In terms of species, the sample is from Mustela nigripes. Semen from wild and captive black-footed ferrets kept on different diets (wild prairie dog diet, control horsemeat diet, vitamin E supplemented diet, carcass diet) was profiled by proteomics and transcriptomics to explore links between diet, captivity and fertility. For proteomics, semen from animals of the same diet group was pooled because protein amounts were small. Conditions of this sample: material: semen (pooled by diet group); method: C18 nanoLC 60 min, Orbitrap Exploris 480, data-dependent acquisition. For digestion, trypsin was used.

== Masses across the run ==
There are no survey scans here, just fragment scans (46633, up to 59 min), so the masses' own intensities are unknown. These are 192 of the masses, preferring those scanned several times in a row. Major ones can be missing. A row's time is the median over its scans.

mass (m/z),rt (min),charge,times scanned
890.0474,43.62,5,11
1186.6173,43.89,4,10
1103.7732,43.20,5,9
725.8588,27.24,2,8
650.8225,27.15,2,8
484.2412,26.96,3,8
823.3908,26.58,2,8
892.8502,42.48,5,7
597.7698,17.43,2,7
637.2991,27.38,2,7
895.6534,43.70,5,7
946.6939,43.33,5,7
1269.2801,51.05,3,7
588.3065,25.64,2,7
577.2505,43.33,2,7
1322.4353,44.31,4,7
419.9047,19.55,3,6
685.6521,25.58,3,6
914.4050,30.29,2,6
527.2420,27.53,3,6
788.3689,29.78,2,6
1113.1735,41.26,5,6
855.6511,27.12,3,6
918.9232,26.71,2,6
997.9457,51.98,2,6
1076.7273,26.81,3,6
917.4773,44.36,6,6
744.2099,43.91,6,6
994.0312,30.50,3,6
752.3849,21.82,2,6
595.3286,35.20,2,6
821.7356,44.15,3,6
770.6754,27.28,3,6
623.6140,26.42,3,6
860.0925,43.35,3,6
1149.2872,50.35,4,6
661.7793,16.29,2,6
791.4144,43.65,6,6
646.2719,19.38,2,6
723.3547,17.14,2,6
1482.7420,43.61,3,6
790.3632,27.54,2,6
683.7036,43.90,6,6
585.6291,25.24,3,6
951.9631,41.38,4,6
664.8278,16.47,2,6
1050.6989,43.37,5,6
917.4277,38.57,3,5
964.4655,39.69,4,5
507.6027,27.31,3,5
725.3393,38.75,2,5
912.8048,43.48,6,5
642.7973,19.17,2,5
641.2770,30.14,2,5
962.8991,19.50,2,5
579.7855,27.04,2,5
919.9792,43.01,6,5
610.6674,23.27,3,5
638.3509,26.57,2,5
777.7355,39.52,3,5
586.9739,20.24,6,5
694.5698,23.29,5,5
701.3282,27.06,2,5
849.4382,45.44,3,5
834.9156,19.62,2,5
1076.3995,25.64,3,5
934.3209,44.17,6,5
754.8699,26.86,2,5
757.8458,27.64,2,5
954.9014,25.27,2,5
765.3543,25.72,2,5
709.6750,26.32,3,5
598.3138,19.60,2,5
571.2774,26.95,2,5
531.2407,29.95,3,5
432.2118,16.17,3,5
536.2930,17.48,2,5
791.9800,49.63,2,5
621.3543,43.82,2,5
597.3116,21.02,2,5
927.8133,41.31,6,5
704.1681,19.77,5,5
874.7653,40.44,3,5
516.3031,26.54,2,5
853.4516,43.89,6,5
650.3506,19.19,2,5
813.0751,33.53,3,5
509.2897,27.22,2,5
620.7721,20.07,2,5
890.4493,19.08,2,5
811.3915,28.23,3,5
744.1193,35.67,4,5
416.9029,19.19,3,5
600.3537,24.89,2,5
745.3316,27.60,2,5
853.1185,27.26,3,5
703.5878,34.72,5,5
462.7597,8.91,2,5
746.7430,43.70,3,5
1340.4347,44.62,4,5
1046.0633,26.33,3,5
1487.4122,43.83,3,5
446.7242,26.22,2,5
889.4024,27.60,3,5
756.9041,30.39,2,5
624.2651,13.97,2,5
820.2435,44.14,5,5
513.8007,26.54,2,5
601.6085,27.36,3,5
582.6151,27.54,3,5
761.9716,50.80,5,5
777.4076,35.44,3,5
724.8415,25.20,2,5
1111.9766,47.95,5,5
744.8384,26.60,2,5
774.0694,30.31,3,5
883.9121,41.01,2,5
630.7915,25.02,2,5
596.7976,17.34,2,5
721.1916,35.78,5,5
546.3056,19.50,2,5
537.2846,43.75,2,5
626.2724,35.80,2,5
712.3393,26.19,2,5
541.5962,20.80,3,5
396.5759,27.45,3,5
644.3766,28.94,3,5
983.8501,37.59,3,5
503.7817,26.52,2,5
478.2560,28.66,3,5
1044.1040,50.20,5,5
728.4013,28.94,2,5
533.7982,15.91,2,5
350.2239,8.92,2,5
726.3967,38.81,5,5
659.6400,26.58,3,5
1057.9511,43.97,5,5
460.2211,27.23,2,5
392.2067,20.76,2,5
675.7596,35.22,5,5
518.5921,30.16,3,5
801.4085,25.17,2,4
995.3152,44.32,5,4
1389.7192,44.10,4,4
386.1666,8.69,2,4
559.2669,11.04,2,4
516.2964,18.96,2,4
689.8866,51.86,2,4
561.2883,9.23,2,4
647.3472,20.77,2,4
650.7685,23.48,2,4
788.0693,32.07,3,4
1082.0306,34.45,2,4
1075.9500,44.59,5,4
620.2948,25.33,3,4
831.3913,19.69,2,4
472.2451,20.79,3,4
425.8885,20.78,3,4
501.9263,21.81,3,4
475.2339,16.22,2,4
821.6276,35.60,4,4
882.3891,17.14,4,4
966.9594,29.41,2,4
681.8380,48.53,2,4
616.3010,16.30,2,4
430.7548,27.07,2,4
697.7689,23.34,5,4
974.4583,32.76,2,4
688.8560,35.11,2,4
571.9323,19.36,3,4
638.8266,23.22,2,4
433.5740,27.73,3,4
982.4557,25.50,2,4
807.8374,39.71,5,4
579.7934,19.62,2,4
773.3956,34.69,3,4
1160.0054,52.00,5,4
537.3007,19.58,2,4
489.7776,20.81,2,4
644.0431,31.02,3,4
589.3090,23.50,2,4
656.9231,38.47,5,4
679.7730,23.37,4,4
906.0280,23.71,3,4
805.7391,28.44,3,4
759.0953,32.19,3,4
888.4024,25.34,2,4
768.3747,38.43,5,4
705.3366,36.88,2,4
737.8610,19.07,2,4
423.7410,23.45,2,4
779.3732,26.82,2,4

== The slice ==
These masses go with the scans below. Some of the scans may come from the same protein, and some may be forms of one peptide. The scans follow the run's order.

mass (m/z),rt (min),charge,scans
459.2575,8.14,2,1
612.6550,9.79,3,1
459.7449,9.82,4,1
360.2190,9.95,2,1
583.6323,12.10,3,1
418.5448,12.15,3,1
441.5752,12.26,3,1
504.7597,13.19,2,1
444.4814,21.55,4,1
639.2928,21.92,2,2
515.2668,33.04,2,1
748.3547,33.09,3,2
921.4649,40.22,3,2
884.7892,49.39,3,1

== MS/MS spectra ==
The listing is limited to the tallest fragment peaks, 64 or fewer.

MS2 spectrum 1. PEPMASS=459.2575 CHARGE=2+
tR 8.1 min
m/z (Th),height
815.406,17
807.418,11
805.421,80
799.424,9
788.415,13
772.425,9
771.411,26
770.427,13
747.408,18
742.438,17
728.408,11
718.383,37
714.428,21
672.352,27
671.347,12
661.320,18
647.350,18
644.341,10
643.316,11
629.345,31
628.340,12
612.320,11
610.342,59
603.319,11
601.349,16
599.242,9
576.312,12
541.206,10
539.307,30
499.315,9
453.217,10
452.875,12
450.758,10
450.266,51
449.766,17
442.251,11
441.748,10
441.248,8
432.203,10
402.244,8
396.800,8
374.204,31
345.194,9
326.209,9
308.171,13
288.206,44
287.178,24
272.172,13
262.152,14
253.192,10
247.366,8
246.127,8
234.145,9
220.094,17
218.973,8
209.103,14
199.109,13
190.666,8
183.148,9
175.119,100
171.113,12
Sequence: AVHAHINR (prob. 99%)
Protein: Nipsnap homolog 3A (NIPSNAP3A, M3Y6N1, Mustela putorius)
Explained peaks:
- 171.113: b2
- 175.119: y1
- 308.171: b3
- 374.204: y6++
- 402.244: y3
- 539.307: y4
- 610.342: y5
- 629.345: b6
- 747.408: y6

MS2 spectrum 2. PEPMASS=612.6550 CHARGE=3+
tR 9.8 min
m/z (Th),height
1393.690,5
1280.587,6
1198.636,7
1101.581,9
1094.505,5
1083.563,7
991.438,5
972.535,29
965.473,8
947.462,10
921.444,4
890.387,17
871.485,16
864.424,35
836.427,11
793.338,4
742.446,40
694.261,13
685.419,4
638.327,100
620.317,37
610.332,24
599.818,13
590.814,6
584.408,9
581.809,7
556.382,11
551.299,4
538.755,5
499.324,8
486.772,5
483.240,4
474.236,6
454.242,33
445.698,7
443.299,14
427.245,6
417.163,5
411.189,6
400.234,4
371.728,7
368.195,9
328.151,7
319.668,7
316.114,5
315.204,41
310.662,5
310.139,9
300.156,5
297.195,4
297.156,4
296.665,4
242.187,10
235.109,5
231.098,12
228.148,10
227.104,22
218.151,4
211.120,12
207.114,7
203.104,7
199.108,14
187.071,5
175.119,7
Sequence: ARPEPSPETEGELKPAK (prob. 99%)
Protein: NADH dehydrogenase [ubiquinone] 1 alpha subcomplex subunit 8 (NDUFA8, M3Y7C6, Mustela putorius)
Explained peaks:
- 187.071: internal EG
- 199.108: internal PE-CO
- 203.104: internal ET-CO
- 211.120: b2-NH3
- 218.151: y2
- 227.104: internal PE
- 228.148: b2
- 231.098: internal ET
- 242.187: internal LK
- 297.195: y3-H2O
- 300.156: internal GEL
- 310.139: internal PET-H2O
- 310.662: b6-H2O++
- 315.204: y3
- 316.114: internal EGE
- 319.668: b6++
- 328.151: internal PET
- 368.195: b7++
- 371.728: y7++
- 411.189: internal PEPS
- 417.163: internal ETEG
- 427.245: y8-H2O++
- 443.299: y4
- 454.242: b4
- 474.236: b9-H2O++
- 483.240: b9++
- 486.772: y9++
- 538.755: b10-H2O++
- 551.299: b5
- 556.382: y5
- 590.814: y11-H2O++
- 599.818: y11++
- 610.332: a6
- 620.317: b6-H2O
- 638.327: b6
- 685.419: y6
- 742.446: y7
- 836.427: b16-H2O++
- 864.424: b8
- 871.485: y8
- 947.462: b9-H2O
- 965.473: b9
- 972.535: y9
- 1083.563: y10-H2O
- 1094.505: b10
- 1101.581: y10
- 1198.636: y11
- 1280.587: b12

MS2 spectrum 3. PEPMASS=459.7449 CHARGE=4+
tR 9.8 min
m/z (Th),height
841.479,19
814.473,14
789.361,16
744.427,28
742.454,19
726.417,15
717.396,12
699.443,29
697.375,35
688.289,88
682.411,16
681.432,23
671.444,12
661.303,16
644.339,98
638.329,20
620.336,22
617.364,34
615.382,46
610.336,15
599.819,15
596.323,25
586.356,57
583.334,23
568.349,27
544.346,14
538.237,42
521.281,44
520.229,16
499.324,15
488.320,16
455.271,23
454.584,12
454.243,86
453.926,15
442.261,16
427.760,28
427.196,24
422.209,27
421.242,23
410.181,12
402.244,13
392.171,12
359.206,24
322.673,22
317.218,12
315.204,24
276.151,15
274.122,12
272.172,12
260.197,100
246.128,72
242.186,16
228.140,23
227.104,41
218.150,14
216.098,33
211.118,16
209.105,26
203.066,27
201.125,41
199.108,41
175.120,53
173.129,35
The same neutral mass as scan 2, at another charge and at about the same time. Recurring here: scan 2's b4, b6, y2, y3, y7 and y11++.
Sequence: ARPEPSPETEGELKPAK (prob. 90%)
Protein: NADH dehydrogenase [ubiquinone] 1 alpha subcomplex subunit 8 (NDUFA8, M3Y7C6, Mustela putorius)
Explained peaks:
- 201.125: y2-NH3
- 211.118: b2-NH3
- 218.150: y2
- 276.151: b5++
- 315.204: y3
- 454.243: b4
- 599.819: y11++
- 610.336: a6
- 638.329: b6
- 742.454: y7
Another precursor seems to contribute: AHGGSQPEAVQGLK/3 at m/z 460.24, with b2 209.105, y2 260.197, y3 317.218, b5 410.181, b6 538.237, y5 544.346, y6 615.382, y7 744.427, y8 841.479

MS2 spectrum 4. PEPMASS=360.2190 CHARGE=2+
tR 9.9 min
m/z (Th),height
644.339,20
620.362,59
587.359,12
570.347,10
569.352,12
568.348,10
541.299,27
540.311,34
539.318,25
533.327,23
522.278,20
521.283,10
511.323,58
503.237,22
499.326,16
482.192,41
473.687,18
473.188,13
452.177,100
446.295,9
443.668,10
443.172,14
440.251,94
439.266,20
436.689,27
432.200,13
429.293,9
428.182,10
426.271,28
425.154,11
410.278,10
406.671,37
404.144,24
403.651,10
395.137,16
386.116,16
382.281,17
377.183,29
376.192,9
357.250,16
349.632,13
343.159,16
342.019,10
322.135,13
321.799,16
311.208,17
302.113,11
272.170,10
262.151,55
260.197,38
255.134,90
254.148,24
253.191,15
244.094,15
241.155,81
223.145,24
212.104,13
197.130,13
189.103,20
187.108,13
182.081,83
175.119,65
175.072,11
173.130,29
Sequence: VSSSVLK (prob. 90%)
Protein: NADH dehydrogenase [ubiquinone] 1 alpha subcomplex subunit 8 (NDUFA8, M3Y7C6, Mustela putorius)
Explained peaks:
- 187.108: b2
- 260.197: y2
- 343.159: b4-H2O
- 446.295: y4
- 533.327: y5
- 620.362: y6

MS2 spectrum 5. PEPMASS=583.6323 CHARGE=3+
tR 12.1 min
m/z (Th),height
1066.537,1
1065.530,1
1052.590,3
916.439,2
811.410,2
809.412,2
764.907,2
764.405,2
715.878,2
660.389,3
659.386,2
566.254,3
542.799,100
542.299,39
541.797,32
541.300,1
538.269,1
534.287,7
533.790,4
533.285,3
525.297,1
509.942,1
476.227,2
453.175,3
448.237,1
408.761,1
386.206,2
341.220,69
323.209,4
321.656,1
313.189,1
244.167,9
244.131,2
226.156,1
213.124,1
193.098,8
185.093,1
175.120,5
Sequence: GYPSGPHPSAGAGPVATPK picked at isotope +1 (prob. 80%); else something unlisted (prob. 20%)
Protein: Speriolin isoform X1 (SPATC1, A0A8U0NFC1, Mustela putorius), if the peptide is right
Explained peaks:
- 193.098: a2
- 226.156: y2-H2O
- 244.167: y2
- 476.227: b10++
- 509.942: y17+++
- 715.878: y16++
- 764.405: y17++
- 764.907: y17++ isotope
- 1052.590: y12

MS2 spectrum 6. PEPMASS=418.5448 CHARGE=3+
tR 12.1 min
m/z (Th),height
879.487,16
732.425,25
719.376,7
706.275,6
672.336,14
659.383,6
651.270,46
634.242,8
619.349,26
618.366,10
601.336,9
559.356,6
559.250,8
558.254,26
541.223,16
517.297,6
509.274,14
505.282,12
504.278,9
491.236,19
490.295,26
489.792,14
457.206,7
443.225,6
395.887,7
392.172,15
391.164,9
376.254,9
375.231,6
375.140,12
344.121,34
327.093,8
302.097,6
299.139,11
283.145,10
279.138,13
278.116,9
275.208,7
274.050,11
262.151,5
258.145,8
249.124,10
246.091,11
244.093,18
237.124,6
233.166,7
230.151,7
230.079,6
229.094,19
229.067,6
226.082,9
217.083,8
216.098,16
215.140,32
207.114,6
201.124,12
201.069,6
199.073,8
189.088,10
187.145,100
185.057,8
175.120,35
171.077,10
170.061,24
Sequence: MNEFLENTKK (prob. 99%)
Protein: Nipsnap homolog 3A (NIPSNAP3A, M3Y6N1, Mustela putorius)
Explained peaks:
- 229.067: b2-NH3
- 246.091: b2
- 275.208: y2
- 375.140: b3
- 376.254: y3
- 490.295: y4
- 601.336: y5-H2O
- 619.349: y5
- 732.425: y6
- 879.487: y7

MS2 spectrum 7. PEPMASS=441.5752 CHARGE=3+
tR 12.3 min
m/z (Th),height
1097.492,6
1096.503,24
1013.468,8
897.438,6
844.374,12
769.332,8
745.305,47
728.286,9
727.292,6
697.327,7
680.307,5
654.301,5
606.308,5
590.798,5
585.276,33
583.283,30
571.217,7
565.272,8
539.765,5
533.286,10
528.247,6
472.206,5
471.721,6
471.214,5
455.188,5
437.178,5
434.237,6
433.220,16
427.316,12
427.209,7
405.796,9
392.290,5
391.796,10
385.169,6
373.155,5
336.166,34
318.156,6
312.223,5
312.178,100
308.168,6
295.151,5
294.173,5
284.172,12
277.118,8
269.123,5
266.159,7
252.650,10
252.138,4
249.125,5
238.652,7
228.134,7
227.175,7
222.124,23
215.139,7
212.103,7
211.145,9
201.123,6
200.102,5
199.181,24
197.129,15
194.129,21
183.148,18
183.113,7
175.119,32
Sequence: IIQASLNPSDHK (prob. 90%)
Protein: Speriolin isoform X1 (SPATC1, A0A8U0NFC1, Mustela putorius)
Explained peaks:
- 199.181: a2
- 200.102: y3++
- 227.175: b2
- 266.159: y2-H2O
- 284.172: y2
- 539.765: y10-H2O++
- 565.272: y5-H2O
- 583.283: y5
- 680.307: y6-NH3
- 697.327: y6
- 897.438: y8

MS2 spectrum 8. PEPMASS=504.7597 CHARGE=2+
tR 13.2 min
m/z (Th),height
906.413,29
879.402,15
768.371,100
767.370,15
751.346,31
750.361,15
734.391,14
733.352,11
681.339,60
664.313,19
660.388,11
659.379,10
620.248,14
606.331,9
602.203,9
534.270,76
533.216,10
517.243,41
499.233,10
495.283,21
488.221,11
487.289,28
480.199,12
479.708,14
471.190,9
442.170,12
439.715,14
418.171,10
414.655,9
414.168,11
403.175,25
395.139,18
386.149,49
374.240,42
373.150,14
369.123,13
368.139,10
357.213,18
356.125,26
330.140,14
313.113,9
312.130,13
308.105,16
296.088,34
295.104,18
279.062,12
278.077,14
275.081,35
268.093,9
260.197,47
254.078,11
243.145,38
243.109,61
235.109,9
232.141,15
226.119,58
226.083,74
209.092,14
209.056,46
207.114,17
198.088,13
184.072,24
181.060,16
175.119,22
Sequence: LQSLGYN(deam)GR (prob. 25%); else something unlisted (prob. 75%)
Protein: Speriolin isoform X1 (SPATC1, A0A8U0NFC1, Mustela putorius), if the peptide is right
Explained peaks:
- 175.119: y1
- 232.141: y2
- 330.140: y3-NH3
- 767.370: y7

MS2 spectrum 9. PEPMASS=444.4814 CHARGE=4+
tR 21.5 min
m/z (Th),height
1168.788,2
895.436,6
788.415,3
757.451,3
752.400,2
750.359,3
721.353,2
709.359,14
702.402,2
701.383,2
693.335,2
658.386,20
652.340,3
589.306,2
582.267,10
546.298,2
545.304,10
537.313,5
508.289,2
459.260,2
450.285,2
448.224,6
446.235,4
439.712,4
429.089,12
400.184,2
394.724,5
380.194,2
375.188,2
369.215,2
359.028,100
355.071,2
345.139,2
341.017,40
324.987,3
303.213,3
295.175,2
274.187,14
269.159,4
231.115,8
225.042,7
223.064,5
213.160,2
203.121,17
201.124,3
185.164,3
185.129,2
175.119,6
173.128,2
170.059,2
Sequence: QMKPGGPALWGDSFKR (prob. 90%)
Protein: Nipsnap homolog 3A (NIPSNAP3A, M3Y6N1, Mustela putorius)
Explained peaks:
- 175.119: y1
- 269.159: y4++
- 303.213: y2
- 375.188: b8-H2O++
- 439.712: y7-NH3++
- 448.224: y7++
- 450.285: y3
- 537.313: y4
- 582.267: b6-NH3
- 652.340: y5
- 709.359: y6
- 750.359: b8-NH3
- 895.436: y7

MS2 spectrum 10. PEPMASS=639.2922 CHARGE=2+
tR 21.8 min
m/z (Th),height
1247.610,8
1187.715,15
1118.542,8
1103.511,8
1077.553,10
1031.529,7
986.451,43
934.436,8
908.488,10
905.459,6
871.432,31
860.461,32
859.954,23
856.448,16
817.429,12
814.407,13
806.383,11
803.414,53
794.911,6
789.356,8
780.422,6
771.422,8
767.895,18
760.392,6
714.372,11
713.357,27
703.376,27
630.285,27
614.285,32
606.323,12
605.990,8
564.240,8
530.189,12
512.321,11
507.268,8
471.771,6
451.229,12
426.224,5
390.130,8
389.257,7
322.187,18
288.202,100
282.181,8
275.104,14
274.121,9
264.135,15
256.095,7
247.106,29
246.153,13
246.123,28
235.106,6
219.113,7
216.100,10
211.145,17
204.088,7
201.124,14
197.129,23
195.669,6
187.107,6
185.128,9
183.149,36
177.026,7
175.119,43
Sequence: QYDGTVYEFR (prob. 99%)
Protein: Nipsnap homolog 3A (NIPSNAP3A, M3Y6N1, Mustela putorius)
Explained peaks:
- 175.119: y1
- 264.135: a2
- 274.121: b2-H2O
- 275.104: b2-NH3
- 322.187: y2
- 390.130: b3-NH3
- 451.229: y3
- 614.285: y4
- 630.285: prec-H2O++
- 713.357: y5
- 814.407: y6
- 871.432: y7
- 986.451: y8

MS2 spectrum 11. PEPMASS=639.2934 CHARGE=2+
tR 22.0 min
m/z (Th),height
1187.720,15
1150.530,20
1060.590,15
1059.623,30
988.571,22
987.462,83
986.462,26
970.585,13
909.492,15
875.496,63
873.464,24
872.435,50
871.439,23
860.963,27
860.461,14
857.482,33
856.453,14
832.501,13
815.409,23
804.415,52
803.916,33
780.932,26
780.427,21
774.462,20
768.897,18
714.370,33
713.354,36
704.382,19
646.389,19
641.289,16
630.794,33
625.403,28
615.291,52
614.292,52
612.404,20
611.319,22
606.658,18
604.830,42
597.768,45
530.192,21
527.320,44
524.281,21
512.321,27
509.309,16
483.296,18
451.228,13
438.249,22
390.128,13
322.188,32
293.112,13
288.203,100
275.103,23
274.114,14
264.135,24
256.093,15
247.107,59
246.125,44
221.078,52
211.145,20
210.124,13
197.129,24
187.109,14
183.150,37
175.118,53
The same precursor as scan 10 and at about the same time. The peaks in common include scan 10's y1, y2, y3, y4, y5, y7 and y8.
Sequence: QYDGTVYEFR (prob. 99%)
Protein: Nipsnap homolog 3A (NIPSNAP3A, M3Y6N1, Mustela putorius)
Explained peaks:
- 175.118: y1
- 264.135: a2
- 274.114: b2-H2O
- 275.103: b2-NH3
- 322.188: y2
- 390.128: b3-NH3
- 451.228: y3
- 614.292: y4
- 713.354: y5
- 871.439: y7
- 986.462: y8

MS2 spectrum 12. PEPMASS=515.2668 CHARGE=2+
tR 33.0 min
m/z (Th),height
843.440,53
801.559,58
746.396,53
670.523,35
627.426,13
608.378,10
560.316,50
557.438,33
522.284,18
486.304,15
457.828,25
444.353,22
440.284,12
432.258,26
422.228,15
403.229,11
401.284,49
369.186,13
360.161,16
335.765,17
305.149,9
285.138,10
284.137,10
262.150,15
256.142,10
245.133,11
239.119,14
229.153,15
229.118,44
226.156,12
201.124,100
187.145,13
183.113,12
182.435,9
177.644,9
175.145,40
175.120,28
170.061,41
Sequence: WPWQGSLR (prob. 99%)
Protein: tryptase (M3YV12, Mustela putorius)
Explained peaks:
- 175.120: y1
- 256.142: a2
- 284.137: b2
- 422.228: y7++
- 432.258: y4
- 560.316: y5
- 746.396: y6
- 843.440: y7

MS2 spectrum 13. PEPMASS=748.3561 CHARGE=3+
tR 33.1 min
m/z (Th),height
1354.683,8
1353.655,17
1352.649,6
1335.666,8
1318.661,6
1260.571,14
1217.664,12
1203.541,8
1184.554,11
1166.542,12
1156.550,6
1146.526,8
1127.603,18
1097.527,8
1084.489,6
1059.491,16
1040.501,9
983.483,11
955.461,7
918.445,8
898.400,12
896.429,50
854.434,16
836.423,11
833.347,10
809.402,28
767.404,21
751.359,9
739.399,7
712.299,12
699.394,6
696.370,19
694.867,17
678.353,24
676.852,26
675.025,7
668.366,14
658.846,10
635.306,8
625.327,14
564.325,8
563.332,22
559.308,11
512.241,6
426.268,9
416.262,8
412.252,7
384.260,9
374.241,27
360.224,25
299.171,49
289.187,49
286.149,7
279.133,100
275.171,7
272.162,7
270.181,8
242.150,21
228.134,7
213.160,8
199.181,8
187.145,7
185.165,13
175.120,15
Sequence: ERPELAASEGGSYSMDFLQR (prob. 90%)
Protein: Speriolin isoform X1 (SPATC1, A0A8U0NFC1, Mustela putorius)
Explained peaks:
- 175.120: y1
- 286.149: b2
- 416.262: y3
- 512.241: b4
- 563.332: y4
- 625.327: b5
- 678.353: y5
- 696.370: b6
- 767.404: b7
- 809.402: y6
- 836.423: b8-H2O
- 854.434: b8
- 896.429: y7
- 983.483: b9
- 1040.501: b10
- 1059.491: y8
- 1097.527: b11
- 1146.526: y9
- 1166.542: b12-H2O
- 1184.554: b12
- 1203.541: y10
- 1260.571: y11

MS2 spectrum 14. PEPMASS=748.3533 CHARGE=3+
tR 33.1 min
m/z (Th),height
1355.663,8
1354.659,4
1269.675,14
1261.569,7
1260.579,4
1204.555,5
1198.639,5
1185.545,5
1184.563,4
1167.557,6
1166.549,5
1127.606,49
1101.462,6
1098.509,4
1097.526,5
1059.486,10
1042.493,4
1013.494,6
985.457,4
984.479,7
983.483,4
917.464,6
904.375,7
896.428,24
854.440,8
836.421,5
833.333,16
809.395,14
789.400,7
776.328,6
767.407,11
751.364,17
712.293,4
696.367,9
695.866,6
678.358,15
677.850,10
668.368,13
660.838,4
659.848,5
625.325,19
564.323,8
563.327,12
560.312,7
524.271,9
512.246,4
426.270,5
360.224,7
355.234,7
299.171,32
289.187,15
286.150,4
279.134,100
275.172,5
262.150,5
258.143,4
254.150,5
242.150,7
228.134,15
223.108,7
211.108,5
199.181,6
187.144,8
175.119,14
The same precursor as scan 13 and at about the same time. Shared peaks include that scan's b12, y1, y4, y5, y6, y7, y8 and y11.
Sequence: ERPELAASEGGSYSMDFLQR (prob. 99%)
Protein: Speriolin isoform X1 (SPATC1, A0A8U0NFC1, Mustela putorius)
Explained peaks:
- 175.119: y1
- 286.150: b2
- 512.246: b4
- 563.327: y4
- 625.325: b5
- 668.368: a6
- 678.358: y5
- 696.367: b6
- 767.407: b7
- 809.395: y6
- 836.421: b8-H2O
- 854.440: b8
- 896.428: y7
- 983.483: b9
- 1059.486: y8
- 1097.526: b11
- 1166.549: b12-H2O
- 1167.557: b12-H2O isotope
- 1184.563: b12
- 1185.545: y10-H2O
- 1260.579: y11
Another precursor seems to contribute: VQAAPLQSAVDELR/2 at m/z 748.91, with b2 228.134, b3 299.171, y8 917.464, y10 1127.606, y11 1198.639, y12 1269.675

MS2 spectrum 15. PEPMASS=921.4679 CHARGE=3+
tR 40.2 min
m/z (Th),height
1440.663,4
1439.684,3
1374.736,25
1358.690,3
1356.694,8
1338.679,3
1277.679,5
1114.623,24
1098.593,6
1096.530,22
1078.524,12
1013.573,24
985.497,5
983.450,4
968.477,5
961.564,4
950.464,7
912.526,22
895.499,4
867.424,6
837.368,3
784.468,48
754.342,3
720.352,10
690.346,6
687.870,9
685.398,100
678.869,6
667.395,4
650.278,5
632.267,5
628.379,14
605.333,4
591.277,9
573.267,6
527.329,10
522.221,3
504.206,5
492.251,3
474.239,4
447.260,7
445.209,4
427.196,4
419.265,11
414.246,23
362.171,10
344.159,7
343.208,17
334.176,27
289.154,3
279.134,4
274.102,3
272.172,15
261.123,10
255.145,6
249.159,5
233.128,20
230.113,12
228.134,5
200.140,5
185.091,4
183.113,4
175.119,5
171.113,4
Sequence: no peptide assigned

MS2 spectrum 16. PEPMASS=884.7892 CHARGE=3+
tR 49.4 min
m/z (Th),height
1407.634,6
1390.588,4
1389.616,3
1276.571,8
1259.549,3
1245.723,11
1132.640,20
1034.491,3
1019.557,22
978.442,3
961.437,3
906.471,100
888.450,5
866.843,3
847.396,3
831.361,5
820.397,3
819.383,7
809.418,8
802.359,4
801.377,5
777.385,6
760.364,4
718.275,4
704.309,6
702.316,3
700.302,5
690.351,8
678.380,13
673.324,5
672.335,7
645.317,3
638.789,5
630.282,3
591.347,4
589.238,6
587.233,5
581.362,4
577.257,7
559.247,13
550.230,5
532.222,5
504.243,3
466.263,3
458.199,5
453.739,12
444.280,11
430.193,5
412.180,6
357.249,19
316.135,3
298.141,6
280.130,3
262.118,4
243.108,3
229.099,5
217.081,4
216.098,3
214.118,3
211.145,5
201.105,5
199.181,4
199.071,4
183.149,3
Sequence: ESVNFLESQQNMLLIPMSFSPLK (prob. 99%)
Protein: Nipsnap homolog 3A (NIPSNAP3A, M3Y6N1, Mustela putorius)
Explained peaks:
- 183.149: internal IP-CO
- 199.071: b2-H2O
- 201.105: internal PM-CO
- 211.145: internal IP
- 214.118: internal VN
- 216.098: internal SQ
- 217.081: b2
- 229.099: internal PM
- 243.108: internal QN
- 262.118: internal NF
- 298.141: b3-H2O
- 357.249: y3
- 412.180: b4-H2O
- 430.193: b4
- 444.280: y4
- 453.739: y8++
- 458.199: internal SQQN
- 504.243: internal NFLE
- 550.230: internal PMSFS
- 559.247: b5-H2O
- 577.257: b5
- 591.347: y5
- 672.335: b6-H2O
- 673.324: b6-NH3
- 678.380: y6
- 690.351: b6
- 801.377: b7-H2O
- 802.359: b7-NH3
- 809.418: y7
- 819.383: b7
- 906.471: y8
- 1019.557: y9
- 1132.640: y10
- 1245.723: y11
- 1259.549: b11-NH3
- 1276.571: b11
- 1389.616: b12-H2O
- 1390.588: b12-NH3

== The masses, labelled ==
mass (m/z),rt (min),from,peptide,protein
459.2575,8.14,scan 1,AVHAHINR,NIPSNAP3A
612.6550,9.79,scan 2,ARPEPSPETEGELKPAK,NDUFA8
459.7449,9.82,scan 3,ARPEPSPETEGELKPAK,NDUFA8
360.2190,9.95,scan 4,VSSSVLK,NDUFA8
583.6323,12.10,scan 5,GYPSGPHPSAGAGPVATPK picked at isotope +1 (uncertain),"SPATC1, if the peptide is right"
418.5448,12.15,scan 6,MNEFLENTKK,NIPSNAP3A
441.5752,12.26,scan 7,IIQASLNPSDHK,SPATC1
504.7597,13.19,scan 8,LQSLGYN(deam)GR (only a guess),"SPATC1, if the peptide is right"
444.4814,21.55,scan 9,QMKPGGPALWGDSFKR,NIPSNAP3A
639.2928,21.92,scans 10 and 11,QYDGTVYEFR,NIPSNAP3A
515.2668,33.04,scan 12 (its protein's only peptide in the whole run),WPWQGSLR,tryptase (M3YV12) (rests on one peptide)
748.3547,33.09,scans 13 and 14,ERPELAASEGGSYSMDFLQR,SPATC1
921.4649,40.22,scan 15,unknown,-
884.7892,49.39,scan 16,ESVNFLESQQNMLLIPMSFSPLK,NIPSNAP3A

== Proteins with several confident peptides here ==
- Scans 1, 6, 9, 10, 11 and 16: 5 peptides of Nipsnap homolog 3A (NIPSNAP3A, M3Y6N1, Mustela putorius). These scans cover residues 31-40, 49-58, 152-175 and 225-247 of its 247 residues.
- Scans 2, 3 and 4: 2 peptides of NADH dehydrogenase [ubiquinone] 1 alpha subcomplex subunit 8 (NDUFA8, M3Y7C6, Mustela putorius). These scans cover residues 20-26 and 146-162 of its 172 residues.
- Scans 7, 13 and 14: 2 peptides of Speriolin isoform X1 (SPATC1, A0A8U0NFC1, Mustela putorius). These scans cover residues 520-531 and 577-596 of its 631 residues. Scans 5 and 8 may belong here too.